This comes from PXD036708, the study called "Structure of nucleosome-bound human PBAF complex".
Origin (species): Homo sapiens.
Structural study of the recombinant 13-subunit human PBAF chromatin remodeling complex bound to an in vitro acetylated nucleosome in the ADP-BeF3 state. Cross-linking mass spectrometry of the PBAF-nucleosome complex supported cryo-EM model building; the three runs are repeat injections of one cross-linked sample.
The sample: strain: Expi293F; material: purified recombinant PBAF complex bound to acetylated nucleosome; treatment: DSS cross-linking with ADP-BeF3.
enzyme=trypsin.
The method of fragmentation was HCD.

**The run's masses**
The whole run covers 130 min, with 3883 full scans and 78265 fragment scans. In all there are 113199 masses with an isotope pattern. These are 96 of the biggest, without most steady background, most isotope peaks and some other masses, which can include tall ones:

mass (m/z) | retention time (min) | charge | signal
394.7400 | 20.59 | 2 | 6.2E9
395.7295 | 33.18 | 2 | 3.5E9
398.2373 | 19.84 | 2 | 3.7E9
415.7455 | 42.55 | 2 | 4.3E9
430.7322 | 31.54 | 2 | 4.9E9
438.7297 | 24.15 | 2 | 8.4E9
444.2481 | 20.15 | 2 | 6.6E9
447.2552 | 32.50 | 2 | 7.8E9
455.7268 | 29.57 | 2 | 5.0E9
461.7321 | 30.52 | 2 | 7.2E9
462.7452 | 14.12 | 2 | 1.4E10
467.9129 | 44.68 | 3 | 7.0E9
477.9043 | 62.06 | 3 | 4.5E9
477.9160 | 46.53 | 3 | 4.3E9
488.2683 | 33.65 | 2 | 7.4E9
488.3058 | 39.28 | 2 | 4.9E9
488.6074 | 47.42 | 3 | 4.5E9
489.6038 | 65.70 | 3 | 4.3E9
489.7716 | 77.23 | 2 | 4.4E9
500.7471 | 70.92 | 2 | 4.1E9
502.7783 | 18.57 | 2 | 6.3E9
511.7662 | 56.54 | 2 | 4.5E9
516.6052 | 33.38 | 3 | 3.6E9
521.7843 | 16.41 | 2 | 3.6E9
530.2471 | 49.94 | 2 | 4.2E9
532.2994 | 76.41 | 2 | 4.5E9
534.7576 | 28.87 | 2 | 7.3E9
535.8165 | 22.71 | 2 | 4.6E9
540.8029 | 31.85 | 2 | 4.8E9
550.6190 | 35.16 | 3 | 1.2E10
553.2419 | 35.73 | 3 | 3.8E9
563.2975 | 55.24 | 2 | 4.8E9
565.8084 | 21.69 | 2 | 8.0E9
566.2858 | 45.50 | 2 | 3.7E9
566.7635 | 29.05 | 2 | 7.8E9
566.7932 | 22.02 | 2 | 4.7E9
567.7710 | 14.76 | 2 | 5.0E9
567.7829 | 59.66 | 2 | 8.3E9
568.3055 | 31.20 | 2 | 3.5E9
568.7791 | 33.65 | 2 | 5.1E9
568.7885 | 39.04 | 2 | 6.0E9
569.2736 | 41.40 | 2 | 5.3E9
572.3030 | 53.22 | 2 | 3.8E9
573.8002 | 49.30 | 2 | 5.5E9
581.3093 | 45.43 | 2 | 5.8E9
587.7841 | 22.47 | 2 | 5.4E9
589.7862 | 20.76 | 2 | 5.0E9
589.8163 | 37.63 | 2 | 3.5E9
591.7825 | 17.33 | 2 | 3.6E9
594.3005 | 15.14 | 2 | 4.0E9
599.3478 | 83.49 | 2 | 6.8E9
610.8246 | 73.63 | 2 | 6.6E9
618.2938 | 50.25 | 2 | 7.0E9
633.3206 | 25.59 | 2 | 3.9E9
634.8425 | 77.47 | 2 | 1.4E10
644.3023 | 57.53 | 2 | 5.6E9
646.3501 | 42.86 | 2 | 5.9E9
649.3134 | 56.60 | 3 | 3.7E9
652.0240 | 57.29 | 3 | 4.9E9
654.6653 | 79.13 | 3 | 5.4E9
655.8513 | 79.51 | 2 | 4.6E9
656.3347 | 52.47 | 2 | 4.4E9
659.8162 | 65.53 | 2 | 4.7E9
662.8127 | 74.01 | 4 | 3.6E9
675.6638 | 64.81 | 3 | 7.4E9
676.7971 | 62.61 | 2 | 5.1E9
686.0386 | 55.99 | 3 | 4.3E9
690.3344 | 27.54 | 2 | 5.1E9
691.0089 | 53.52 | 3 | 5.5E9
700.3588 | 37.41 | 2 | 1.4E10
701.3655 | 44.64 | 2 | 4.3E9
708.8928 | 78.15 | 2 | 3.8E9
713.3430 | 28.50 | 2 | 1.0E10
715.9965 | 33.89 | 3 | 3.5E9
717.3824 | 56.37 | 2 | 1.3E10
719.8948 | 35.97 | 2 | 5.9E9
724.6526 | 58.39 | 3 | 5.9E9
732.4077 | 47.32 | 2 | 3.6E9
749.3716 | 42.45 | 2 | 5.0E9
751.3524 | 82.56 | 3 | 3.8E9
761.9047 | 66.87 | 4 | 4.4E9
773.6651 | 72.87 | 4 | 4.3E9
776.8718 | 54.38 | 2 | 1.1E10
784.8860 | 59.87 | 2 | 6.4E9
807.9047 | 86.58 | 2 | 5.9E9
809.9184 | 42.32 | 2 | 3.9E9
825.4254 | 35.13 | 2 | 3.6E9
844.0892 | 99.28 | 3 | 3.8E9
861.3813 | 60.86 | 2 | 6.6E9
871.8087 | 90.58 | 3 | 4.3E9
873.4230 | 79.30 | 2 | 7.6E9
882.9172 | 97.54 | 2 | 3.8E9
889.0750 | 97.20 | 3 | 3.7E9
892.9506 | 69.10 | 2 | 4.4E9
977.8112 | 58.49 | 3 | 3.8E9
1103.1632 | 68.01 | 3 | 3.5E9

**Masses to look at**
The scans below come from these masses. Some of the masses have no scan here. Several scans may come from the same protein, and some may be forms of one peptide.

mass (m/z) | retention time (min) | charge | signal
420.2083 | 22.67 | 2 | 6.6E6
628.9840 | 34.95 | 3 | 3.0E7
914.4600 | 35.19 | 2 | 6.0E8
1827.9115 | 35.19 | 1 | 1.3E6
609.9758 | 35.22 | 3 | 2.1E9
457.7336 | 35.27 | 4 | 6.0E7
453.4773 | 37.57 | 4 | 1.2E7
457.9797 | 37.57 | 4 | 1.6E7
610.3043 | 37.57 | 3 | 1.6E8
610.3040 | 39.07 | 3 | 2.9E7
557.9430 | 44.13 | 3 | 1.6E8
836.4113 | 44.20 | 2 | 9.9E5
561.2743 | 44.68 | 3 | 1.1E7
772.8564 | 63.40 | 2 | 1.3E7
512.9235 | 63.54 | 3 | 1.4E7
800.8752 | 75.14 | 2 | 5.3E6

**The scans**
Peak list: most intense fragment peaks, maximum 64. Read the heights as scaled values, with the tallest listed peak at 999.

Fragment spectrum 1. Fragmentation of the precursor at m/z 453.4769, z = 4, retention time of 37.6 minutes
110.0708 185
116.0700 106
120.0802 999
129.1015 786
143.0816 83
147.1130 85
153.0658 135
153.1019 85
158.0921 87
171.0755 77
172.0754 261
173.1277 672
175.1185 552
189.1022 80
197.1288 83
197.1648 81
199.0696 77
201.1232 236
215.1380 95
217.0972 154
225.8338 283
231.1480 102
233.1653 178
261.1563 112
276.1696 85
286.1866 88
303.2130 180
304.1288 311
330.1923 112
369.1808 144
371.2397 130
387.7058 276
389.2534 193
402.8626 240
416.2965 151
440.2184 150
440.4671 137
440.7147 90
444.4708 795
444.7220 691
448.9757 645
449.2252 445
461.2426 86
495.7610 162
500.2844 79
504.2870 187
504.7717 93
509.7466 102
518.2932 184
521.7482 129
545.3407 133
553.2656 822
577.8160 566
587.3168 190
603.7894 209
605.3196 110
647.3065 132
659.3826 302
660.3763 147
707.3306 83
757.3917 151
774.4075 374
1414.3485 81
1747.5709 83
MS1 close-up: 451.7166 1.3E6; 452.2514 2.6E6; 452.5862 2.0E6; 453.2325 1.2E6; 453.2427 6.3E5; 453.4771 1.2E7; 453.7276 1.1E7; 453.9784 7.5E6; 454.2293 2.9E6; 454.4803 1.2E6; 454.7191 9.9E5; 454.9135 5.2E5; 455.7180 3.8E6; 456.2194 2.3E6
Potential peptides: {"KFLESTDSFN(-nh3)NELKR": 0.70, "none of these": 0.30}
Fragment assignments: 175.1185 -> y1, 303.2130 -> y2, 416.2965 -> y3, 545.3407 -> y4, 659.3826 -> y5, 330.1923 -> y5^2, 553.2656 -> y9^2, 369.1808 -> y9^3, 603.7894 -> y10^2, 402.8626 -> y10^3, 647.3065 -> y11^2, 276.1696 -> b2, 389.2534 -> b3, 518.2932 -> b4, 158.0921 -> y1-17, 286.1866 -> y2-17, 371.2397 -> b3-18, 500.2844 -> b4-18, 587.3168 -> b5-18, 448.9757 -> p-18^4, 449.2252 -> p-17^4, 120.0802 -> immonium F

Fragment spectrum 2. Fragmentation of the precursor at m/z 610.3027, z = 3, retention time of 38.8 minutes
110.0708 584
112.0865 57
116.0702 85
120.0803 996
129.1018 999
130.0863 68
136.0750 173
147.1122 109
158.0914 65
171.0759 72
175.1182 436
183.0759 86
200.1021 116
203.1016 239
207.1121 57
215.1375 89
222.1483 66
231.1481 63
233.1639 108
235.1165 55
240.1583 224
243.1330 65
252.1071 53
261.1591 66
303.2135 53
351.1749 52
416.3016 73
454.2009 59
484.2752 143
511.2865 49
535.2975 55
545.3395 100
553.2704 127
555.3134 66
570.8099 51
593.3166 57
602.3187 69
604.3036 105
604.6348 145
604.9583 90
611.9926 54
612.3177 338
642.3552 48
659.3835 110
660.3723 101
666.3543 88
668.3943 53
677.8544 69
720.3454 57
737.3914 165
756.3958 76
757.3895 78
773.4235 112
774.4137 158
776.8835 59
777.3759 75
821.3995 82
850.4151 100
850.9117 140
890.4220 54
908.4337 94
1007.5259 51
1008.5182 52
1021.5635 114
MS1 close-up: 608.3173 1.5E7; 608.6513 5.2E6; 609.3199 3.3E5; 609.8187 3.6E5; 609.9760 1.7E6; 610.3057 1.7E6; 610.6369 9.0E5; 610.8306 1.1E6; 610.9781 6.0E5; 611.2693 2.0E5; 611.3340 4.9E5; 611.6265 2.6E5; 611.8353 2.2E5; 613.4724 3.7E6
Potential peptides: {"KFLESTDSFN(deam)NELKR": 0.80, "KFLESTDSFNN(deam)ELKR": 0.15}
Fragment assignments, taking the likeliest candidate: 175.1182 -> y1, 303.2135 -> y2, 416.3016 -> y3, 545.3395 -> y4, 659.3835 -> y5, 774.4137 -> y6, 1008.5182 -> y8, 777.3759 -> y13^2, 850.9117 -> y14^2, 821.3995 -> b7, 908.4337 -> b8, 158.0914 -> y1-17, 642.3552 -> y5-17, 756.3958 -> y6-18, 757.3895 -> y6-17, 553.2704 -> y9-18^2, 890.4220 -> b8-18, 604.3036 -> p-18^3, 604.6348 -> p-17^3, 112.0865 -> immonium R-17, 120.0803 -> immonium F

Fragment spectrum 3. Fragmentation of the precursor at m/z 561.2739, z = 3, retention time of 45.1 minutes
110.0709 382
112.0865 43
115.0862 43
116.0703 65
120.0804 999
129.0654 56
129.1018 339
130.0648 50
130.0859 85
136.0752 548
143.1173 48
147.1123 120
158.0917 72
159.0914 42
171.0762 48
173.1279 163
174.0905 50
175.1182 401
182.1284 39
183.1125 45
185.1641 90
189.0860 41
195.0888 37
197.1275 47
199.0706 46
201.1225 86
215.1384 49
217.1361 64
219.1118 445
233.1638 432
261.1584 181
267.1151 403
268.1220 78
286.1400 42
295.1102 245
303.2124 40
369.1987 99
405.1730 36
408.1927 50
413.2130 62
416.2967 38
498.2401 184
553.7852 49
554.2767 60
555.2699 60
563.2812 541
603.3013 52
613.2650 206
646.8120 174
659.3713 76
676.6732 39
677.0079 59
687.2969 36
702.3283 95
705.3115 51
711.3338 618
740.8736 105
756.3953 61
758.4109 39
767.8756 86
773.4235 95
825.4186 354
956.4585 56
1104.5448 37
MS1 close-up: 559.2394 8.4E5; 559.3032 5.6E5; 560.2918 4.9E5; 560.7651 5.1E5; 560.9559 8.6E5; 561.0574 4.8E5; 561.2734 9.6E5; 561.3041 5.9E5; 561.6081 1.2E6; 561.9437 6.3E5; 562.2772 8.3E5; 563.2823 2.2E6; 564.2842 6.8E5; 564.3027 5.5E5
Potential peptides: {"FLESTD(-h2o)SFNNELKR": 0.40, "FLESTDS(-h2o)FNNELKR": 0.30, "FLEST(-h2o)DSFNNELKR": 0.15, "none of these": 0.15}
Fragment assignments, taking the likeliest candidate: 175.1182 -> y1, 303.2124 -> y2, 416.2967 -> y3, 773.4235 -> y6, 1104.5448 -> y9, 603.3013 -> y10^2, 646.8120 -> y11^2, 711.3338 -> y12^2, 767.8756 -> y13^2, 261.1584 -> b2, 158.0917 -> y1-17, 756.3953 -> y6-17, 702.3283 -> y12-18^2, 233.1638 -> a2, 555.2699 -> p-18^3, 112.0865 -> immonium R-17, 120.0804 -> immonium F

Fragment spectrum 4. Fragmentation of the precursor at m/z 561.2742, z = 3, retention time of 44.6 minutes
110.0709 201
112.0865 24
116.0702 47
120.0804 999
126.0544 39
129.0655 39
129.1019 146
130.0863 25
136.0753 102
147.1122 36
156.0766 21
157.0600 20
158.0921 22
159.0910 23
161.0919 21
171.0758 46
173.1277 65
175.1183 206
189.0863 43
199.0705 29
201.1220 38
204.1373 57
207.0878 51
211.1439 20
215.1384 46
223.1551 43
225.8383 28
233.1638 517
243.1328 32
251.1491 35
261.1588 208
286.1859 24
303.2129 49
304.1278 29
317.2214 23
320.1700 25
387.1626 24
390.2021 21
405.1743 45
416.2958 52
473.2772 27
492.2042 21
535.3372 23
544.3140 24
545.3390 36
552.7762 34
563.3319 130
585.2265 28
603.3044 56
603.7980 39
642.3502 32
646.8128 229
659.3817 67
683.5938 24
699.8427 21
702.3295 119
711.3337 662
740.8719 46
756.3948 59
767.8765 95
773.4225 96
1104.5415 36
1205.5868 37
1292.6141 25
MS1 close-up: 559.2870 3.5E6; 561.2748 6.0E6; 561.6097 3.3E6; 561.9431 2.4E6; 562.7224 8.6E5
Potential peptides: {"FLESTD(-h2o)SFNNELKR": 0.50, "FLESTDS(-h2o)FNNELKR": 0.35}
Fragment assignments, taking the likeliest candidate: 175.1183 -> y1, 303.2129 -> y2, 416.2958 -> y3, 545.3390 -> y4, 659.3817 -> y5, 773.4225 -> y6, 1104.5415 -> y9, 552.7762 -> y9^2, 1205.5868 -> y10, 1292.6141 -> y11, 646.8128 -> y11^2, 711.3337 -> y12^2, 767.8765 -> y13^2, 261.1588 -> b2, 390.2021 -> b3, 158.0921 -> y1-17, 286.1859 -> y2-17, 642.3502 -> y5-17, 756.3948 -> y6-17, 702.3295 -> y12-18^2, 233.1638 -> a2, 161.0919 -> ST-28 internal, 171.0758 -> TD(-h2o)-28 internal, 189.0863 -> ST internal, 199.0705 -> TD(-h2o) internal, 215.1384 -> LE-28 internal, 243.1328 -> LE internal, 112.0865 -> immonium R-17, 120.0804 -> immonium F

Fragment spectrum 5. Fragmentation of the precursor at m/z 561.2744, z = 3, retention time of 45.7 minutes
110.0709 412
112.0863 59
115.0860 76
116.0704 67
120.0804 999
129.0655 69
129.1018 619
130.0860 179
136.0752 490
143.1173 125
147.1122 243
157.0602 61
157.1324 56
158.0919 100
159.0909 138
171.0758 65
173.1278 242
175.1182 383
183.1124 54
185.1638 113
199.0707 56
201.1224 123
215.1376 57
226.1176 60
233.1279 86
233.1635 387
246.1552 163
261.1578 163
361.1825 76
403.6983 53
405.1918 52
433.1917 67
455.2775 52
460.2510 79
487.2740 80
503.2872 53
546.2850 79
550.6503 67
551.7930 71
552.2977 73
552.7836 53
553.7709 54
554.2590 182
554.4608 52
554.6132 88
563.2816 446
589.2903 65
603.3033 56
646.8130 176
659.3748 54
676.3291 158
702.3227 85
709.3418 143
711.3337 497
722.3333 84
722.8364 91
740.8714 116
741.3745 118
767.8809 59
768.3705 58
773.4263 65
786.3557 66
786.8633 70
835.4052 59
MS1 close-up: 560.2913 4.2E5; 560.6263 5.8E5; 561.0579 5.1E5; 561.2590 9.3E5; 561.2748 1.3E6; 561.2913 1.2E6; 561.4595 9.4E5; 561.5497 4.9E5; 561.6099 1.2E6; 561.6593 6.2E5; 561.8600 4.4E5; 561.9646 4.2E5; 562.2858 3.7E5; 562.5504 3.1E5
Potential peptides: {"FLESTD(-h2o)SFNNELKR": 0.40, "FLESTDS(-h2o)FNNELKR": 0.30, "FLEST(-h2o)DSFNNELKR": 0.15, "none of these": 0.15}
Fragment assignments, taking the likeliest candidate: 175.1182 -> y1, 659.3748 -> y5, 773.4263 -> y6, 552.7836 -> y9^2, 603.3033 -> y10^2, 646.8130 -> y11^2, 711.3337 -> y12^2, 767.8809 -> y13^2, 261.1578 -> b2, 158.0919 -> y1-17, 702.3227 -> y12-18^2, 233.1635 -> a2, 112.0863 -> immonium R-17, 120.0804 -> immonium F

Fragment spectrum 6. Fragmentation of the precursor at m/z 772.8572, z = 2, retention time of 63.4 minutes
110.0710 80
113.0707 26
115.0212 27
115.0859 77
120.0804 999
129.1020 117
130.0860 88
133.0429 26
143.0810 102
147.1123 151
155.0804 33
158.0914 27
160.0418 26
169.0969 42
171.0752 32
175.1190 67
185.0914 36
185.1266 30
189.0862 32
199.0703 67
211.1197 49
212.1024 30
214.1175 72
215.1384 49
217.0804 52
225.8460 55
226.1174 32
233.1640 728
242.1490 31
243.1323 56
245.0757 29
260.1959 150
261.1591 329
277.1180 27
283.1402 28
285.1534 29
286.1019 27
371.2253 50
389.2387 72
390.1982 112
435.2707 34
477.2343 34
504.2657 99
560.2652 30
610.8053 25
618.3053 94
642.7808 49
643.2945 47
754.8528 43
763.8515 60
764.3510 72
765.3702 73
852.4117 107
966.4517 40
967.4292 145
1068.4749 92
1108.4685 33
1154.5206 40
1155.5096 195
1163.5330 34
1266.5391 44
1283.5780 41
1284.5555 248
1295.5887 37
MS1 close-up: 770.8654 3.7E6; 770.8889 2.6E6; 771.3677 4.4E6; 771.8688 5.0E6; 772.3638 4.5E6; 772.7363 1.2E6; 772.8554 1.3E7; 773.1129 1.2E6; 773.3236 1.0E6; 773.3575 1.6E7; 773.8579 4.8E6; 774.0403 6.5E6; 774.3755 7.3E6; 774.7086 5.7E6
Potential peptides: {"FLESTDSFNN(deam)ELK": 0.98}
Fragment assignments: 147.1123 -> y1, 260.1959 -> y2, 389.2387 -> y3, 504.2657 -> y4, 618.3053 -> y5, 765.3702 -> y6, 852.4117 -> y7, 967.4292 -> y8, 1068.4749 -> y9, 1155.5096 -> y10, 1284.5555 -> y11, 642.7808 -> y11^2, 261.1591 -> b2, 390.1982 -> b3, 477.2343 -> b4, 129.1020 -> y1-18, 130.0860 -> y1-17, 371.2253 -> y3-18, 1266.5391 -> y11-18, 560.2652 -> b5-18, 233.1640 -> a2, 763.8515 -> p-18^2, 764.3510 -> p-17^2, 171.0752 -> ST-18 internal, 189.0862 -> ST internal, 199.0703 -> ES-18 internal, 215.1384 -> LE-28 internal, 217.0804 -> ES internal, 243.1323 -> LE internal, 245.0757 -> N(deam)E internal, 120.0804 -> immonium F

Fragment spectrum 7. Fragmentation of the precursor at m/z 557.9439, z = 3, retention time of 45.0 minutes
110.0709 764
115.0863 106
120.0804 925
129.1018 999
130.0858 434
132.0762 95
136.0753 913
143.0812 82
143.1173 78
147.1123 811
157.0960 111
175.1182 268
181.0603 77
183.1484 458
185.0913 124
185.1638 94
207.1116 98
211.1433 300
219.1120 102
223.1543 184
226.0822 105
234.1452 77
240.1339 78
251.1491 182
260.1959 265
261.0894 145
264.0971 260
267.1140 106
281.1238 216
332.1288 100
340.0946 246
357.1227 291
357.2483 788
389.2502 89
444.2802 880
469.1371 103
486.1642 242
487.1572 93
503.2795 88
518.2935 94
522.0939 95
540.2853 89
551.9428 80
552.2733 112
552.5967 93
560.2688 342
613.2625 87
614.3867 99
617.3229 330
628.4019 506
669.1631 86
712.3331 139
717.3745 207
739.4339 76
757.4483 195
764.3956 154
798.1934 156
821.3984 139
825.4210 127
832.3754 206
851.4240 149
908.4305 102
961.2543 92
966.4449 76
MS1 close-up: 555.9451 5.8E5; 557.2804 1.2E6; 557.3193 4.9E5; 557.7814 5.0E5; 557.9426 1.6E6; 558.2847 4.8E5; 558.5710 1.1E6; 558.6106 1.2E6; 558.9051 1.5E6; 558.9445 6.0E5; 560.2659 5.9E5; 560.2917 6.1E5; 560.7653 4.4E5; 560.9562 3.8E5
Potential peptides: {"KFLESTDSFNNELK": 0.99}
Fragment assignments: 147.1123 -> y1, 260.1959 -> y2, 503.2795 -> y4, 617.3229 -> y5, 764.3956 -> y6, 851.4240 -> y7, 966.4449 -> y8, 389.2502 -> b3, 518.2935 -> b4, 821.3984 -> b7, 908.4305 -> b8, 129.1018 -> y1-18, 130.0858 -> y1-17, 551.9428 -> p-18^3, 552.2733 -> p-17^3, 120.0804 -> immonium F

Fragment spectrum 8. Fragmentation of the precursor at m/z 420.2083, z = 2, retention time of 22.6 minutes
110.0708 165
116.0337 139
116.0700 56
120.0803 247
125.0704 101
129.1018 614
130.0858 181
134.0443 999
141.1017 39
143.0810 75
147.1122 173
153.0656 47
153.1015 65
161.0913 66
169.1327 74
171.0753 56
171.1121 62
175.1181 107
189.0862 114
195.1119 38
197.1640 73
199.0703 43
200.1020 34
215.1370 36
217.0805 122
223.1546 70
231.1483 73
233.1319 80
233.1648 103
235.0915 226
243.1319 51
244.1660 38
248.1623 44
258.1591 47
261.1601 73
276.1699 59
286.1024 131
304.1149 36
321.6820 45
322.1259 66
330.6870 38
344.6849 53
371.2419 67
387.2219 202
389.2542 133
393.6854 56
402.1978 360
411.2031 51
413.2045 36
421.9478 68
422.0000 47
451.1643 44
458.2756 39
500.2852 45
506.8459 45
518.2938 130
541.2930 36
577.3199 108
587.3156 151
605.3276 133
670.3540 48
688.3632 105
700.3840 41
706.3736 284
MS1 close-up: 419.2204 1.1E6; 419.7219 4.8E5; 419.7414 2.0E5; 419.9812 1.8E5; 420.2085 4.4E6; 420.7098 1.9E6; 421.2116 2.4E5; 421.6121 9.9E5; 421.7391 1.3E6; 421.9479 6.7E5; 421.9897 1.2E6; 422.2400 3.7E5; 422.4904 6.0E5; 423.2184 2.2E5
Potential peptides: {"KFLESTD": 0.98}
Fragment assignments: 134.0443 -> y1, 235.0915 -> y2, 322.1259 -> y3, 451.1643 -> y4, 276.1699 -> b2, 389.2542 -> b3, 518.2938 -> b4, 605.3276 -> b5, 706.3736 -> b6, 116.0337 -> y1-18, 217.0805 -> y2-18, 304.1149 -> y3-18, 258.1591 -> b2-18, 371.2419 -> b3-18, 500.2852 -> b4-18, 587.3156 -> b5-18, 688.3632 -> b6-18, 344.6849 -> b6-18^2, 411.2031 -> p-18^2, 161.0913 -> ST-28 internal, 171.0753 -> ST-18 internal, 189.0862 -> ST internal, 215.1370 -> LE-28 internal, 233.1648 -> FL-28 internal, 243.1319 -> LE internal, 261.1601 -> FL internal, 120.0803 -> immonium F

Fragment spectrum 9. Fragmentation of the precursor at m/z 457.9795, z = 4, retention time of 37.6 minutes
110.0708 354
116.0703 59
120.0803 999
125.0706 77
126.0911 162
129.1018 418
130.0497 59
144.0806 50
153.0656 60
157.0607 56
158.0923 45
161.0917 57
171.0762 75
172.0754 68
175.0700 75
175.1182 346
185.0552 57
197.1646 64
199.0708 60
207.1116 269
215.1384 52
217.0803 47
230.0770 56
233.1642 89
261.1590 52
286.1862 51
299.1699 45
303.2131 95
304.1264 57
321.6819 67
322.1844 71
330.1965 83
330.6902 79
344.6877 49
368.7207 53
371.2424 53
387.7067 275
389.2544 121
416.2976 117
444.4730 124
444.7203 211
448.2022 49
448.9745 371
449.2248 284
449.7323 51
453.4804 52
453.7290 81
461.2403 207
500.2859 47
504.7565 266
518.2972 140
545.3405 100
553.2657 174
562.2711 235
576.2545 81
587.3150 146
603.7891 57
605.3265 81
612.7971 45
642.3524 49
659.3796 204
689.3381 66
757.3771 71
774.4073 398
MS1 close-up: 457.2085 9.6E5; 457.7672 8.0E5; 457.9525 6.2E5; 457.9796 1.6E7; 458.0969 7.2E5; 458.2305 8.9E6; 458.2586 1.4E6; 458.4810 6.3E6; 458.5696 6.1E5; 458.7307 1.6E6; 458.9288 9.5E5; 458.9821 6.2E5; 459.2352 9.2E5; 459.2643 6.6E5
Against scan 7, this peptide measures about 157.08 Da heavier. Shared peaks include scan 7's b3 and b4. Shifted by that mass: scan 7's y5 to 774.4073 (y6 here).
Potential peptides: {"KFLESTDSFN(deam)NELKR": 0.99}
Fragment assignments: 175.1182 -> y1, 303.2131 -> y2, 416.2976 -> y3, 545.3405 -> y4, 659.3796 -> y5, 330.1965 -> y5^2, 774.4073 -> y6, 387.7067 -> y6^2, 461.2403 -> y7^2, 504.7565 -> y8^2, 562.2711 -> y9^2, 612.7971 -> y10^2, 389.2544 -> b3, 518.2972 -> b4, 605.3265 -> b5, 158.0923 -> y1-17, 286.1862 -> y2-17, 642.3524 -> y5-17, 321.6819 -> y5-17^2, 757.3771 -> y6-17, 553.2657 -> y9-18^2, 603.7891 -> y10-18^2, 371.2424 -> b3-18, 500.2859 -> b4-18, 587.3150 -> b5-18, 689.3381 -> b6-17, 344.6877 -> b6-18^2, 453.4804 -> p-18^4, 453.7290 -> p-17^4, 199.0708 -> ES-18 internal, 217.0803 -> ES internal, 230.0770 -> N(deam)N internal, 233.1642 -> FL-28 internal, 261.1590 -> FL internal, 120.0803 -> immonium F

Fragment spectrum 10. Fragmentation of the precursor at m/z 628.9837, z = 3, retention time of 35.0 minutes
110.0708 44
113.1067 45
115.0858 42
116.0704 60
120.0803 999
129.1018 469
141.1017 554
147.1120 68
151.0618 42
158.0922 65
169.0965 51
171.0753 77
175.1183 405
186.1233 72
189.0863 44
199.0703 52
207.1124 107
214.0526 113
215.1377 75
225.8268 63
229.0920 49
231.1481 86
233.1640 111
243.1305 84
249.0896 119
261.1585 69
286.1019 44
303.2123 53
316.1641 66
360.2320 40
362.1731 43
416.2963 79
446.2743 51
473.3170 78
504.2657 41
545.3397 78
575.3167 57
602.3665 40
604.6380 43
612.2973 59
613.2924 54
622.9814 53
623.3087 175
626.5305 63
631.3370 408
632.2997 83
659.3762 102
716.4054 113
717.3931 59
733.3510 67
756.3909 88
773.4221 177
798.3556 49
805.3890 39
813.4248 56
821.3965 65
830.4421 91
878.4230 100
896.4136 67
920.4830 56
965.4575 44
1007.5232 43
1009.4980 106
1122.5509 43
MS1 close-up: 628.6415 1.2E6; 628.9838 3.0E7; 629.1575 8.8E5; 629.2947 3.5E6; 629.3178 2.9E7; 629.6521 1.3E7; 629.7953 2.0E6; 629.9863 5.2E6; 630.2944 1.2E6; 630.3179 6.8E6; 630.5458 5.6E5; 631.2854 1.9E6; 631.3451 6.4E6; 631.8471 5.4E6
Potential peptides: {"(cam)-KFLESTDSFNNELKR": 0.45, "K(cam)FLESTDSFNNELKR": 0.25, "none of these": 0.30}
Fragment assignments, taking the likeliest candidate: 175.1183 -> y1, 303.2123 -> y2, 416.2963 -> y3, 545.3397 -> y4, 659.3762 -> y5, 773.4221 -> y6, 920.4830 -> y7, 1007.5232 -> y8, 504.2657 -> y8^2, 1122.5509 -> y9, 612.2973 -> y10^2, 186.1233 -> b1, 446.2743 -> b3, 575.3167 -> b4, 878.4230 -> b7, 965.4575 -> b8, 158.0922 -> y1-17, 756.3909 -> y6-17, 316.1641 -> b2-17, 622.9814 -> p-18^3, 623.3087 -> p-17^3, 171.0753 -> ST-18 internal, 189.0863 -> ST internal, 229.0920 -> NN internal, 233.1640 -> FL-28 internal, 261.1585 -> FL internal, 120.0803 -> immonium F

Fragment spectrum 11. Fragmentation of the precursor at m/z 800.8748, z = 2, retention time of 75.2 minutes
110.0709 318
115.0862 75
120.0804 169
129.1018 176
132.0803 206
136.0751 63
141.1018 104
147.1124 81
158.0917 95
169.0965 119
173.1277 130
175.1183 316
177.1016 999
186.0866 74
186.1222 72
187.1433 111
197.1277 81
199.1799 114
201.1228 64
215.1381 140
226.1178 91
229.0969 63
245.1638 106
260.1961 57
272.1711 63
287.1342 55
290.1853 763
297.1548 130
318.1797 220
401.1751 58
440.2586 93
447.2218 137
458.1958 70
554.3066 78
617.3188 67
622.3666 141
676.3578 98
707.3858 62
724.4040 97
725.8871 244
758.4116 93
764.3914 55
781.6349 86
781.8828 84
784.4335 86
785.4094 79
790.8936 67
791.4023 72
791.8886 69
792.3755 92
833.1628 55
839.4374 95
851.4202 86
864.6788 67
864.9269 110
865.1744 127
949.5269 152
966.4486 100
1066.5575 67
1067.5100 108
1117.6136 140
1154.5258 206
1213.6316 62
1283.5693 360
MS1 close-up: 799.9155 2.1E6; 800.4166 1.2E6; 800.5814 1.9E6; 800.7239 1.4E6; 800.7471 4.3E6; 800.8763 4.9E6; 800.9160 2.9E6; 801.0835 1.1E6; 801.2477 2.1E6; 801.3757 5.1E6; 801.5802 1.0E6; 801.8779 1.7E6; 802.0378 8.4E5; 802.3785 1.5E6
Relative to scan 7, the neutral mass is about 71.07 Da lighter. Shared peaks include that scan's y1, y2, y5, y6, y7 and y8. Moved by the same mass: that scan's b3 to 318.1797 (b2 here), b4 to 447.2218 (b3 here).
Potential peptides: {"(cam)-FLESTDSFNNELK": 0.65, "none of these": 0.35}
Fragment assignments: 147.1124 -> y1, 260.1961 -> y2, 617.3188 -> y5, 764.3914 -> y6, 851.4202 -> y7, 966.4486 -> y8, 1154.5258 -> y10, 1283.5693 -> y11, 318.1797 -> b2, 447.2218 -> b3, 129.1018 -> y1-18, 177.1016 -> a1, 290.1853 -> a2, 120.0804 -> immonium F

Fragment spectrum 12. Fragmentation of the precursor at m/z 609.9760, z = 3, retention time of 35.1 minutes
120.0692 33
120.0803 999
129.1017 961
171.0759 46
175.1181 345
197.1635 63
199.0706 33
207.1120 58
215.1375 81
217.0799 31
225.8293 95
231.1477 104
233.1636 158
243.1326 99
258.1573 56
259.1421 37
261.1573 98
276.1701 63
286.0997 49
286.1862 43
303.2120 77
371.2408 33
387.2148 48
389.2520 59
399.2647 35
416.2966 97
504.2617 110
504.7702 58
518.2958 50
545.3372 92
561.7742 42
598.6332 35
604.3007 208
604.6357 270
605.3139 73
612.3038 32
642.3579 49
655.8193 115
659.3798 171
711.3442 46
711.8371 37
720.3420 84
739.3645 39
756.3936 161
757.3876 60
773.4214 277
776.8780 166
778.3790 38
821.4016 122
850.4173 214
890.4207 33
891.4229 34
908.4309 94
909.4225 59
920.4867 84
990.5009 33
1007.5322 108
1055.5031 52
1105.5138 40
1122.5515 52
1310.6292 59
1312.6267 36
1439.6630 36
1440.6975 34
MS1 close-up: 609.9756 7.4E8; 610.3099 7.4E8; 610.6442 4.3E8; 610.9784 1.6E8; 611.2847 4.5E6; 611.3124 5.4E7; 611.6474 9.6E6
Against scan 9, the neutral mass is about 0.98 Da lighter. The peaks in common include scan 9's b3, b4, y1, y2, y3, y4 and y5. Shifted by that mass, divided by the ion's charge: that scan's y6 to 773.4214, y6^2 to 387.2148, y8^2 to 504.2617, y9^2 to 561.7742, y10^2 to 612.3038.
Potential peptides: {"KFLESTDSFNNELKR": 0.99}
Fragment assignments: 175.1181 -> y1, 303.2120 -> y2, 416.2966 -> y3, 545.3372 -> y4, 659.3798 -> y5, 773.4214 -> y6, 387.2148 -> y6^2, 920.4867 -> y7, 1007.5322 -> y8, 504.2617 -> y8^2, 1122.5515 -> y9, 561.7742 -> y9^2, 612.3038 -> y10^2, 1310.6292 -> y11, 655.8193 -> y11^2, 1439.6630 -> y12, 720.3420 -> y12^2, 776.8780 -> y13^2, 850.4173 -> y14^2, 276.1701 -> b2, 389.2520 -> b3, 518.2958 -> b4, 821.4016 -> b7, 908.4309 -> b8, 1055.5031 -> b9, 286.1862 -> y2-17, 399.2647 -> y3-17, 642.3579 -> y5-17, 756.3936 -> y6-17, 990.5009 -> y8-17, 1105.5138 -> y9-17, 711.3442 -> y12-18^2, 258.1573 -> b2-18, 259.1421 -> b2-17, 371.2408 -> b3-18, 890.4207 -> b8-18, 604.3007 -> p-17^3, 199.0706 -> ES-18 internal, 215.1375 -> LE-28 internal, 217.0799 -> ES internal, 233.1636 -> FL-28 internal, 243.1326 -> LE internal, 261.1573 -> FL internal, 120.0803 -> immonium F, 604.6357 -> p-17^3 M+1, 891.4229 -> b8-18 M+1

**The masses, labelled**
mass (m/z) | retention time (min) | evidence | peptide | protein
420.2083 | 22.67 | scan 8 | KFLESTD | SMARCE1
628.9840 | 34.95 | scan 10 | (cam)-KFLESTDSFNNELKR (only a guess) | SMARCE1, if the peptide is right
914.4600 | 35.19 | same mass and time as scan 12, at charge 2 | KFLESTDSFNNELKR | SMARCE1
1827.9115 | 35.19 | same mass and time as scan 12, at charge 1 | KFLESTDSFNNELKR | SMARCE1
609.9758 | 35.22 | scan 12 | KFLESTDSFNNELKR | SMARCE1
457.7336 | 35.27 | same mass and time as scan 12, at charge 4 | KFLESTDSFNNELKR | SMARCE1
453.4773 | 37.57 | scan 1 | KFLESTDSFN(-nh3)NELKR (uncertain) | SMARCE1, if the peptide is right
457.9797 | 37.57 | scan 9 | KFLESTDSFN(deam)NELKR | SMARCE1
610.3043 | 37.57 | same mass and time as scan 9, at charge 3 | KFLESTDSFN(deam)NELKR | SMARCE1
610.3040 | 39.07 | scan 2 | KFLESTDSFN(deam)NELKR (site uncertain) | SMARCE1
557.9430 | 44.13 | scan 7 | KFLESTDSFNNELK | SMARCE1
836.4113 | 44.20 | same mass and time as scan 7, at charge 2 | KFLESTDSFNNELK | SMARCE1
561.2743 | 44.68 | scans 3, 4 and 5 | FLESTD(-h2o)SFNNELKR (site uncertain) | SMARCE1
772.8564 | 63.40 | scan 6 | FLESTDSFNN(deam)ELK | SMARCE1
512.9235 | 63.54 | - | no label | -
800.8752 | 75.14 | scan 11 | (cam)-FLESTDSFNNELK (uncertain) | SMARCE1, if the peptide is right

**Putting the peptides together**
- Scans 2, 3, 4, 5, 6, 7, 8, 9 and 12: 5 peptides of SWI/SNF-related matrix-associated actin-dependent regulator of chromatin subfamily E member 1 (SMARCE1, Q969G3). These scans cover residues 258-272 of its 411 residues. Scans 1, 10 and 11 may belong here too.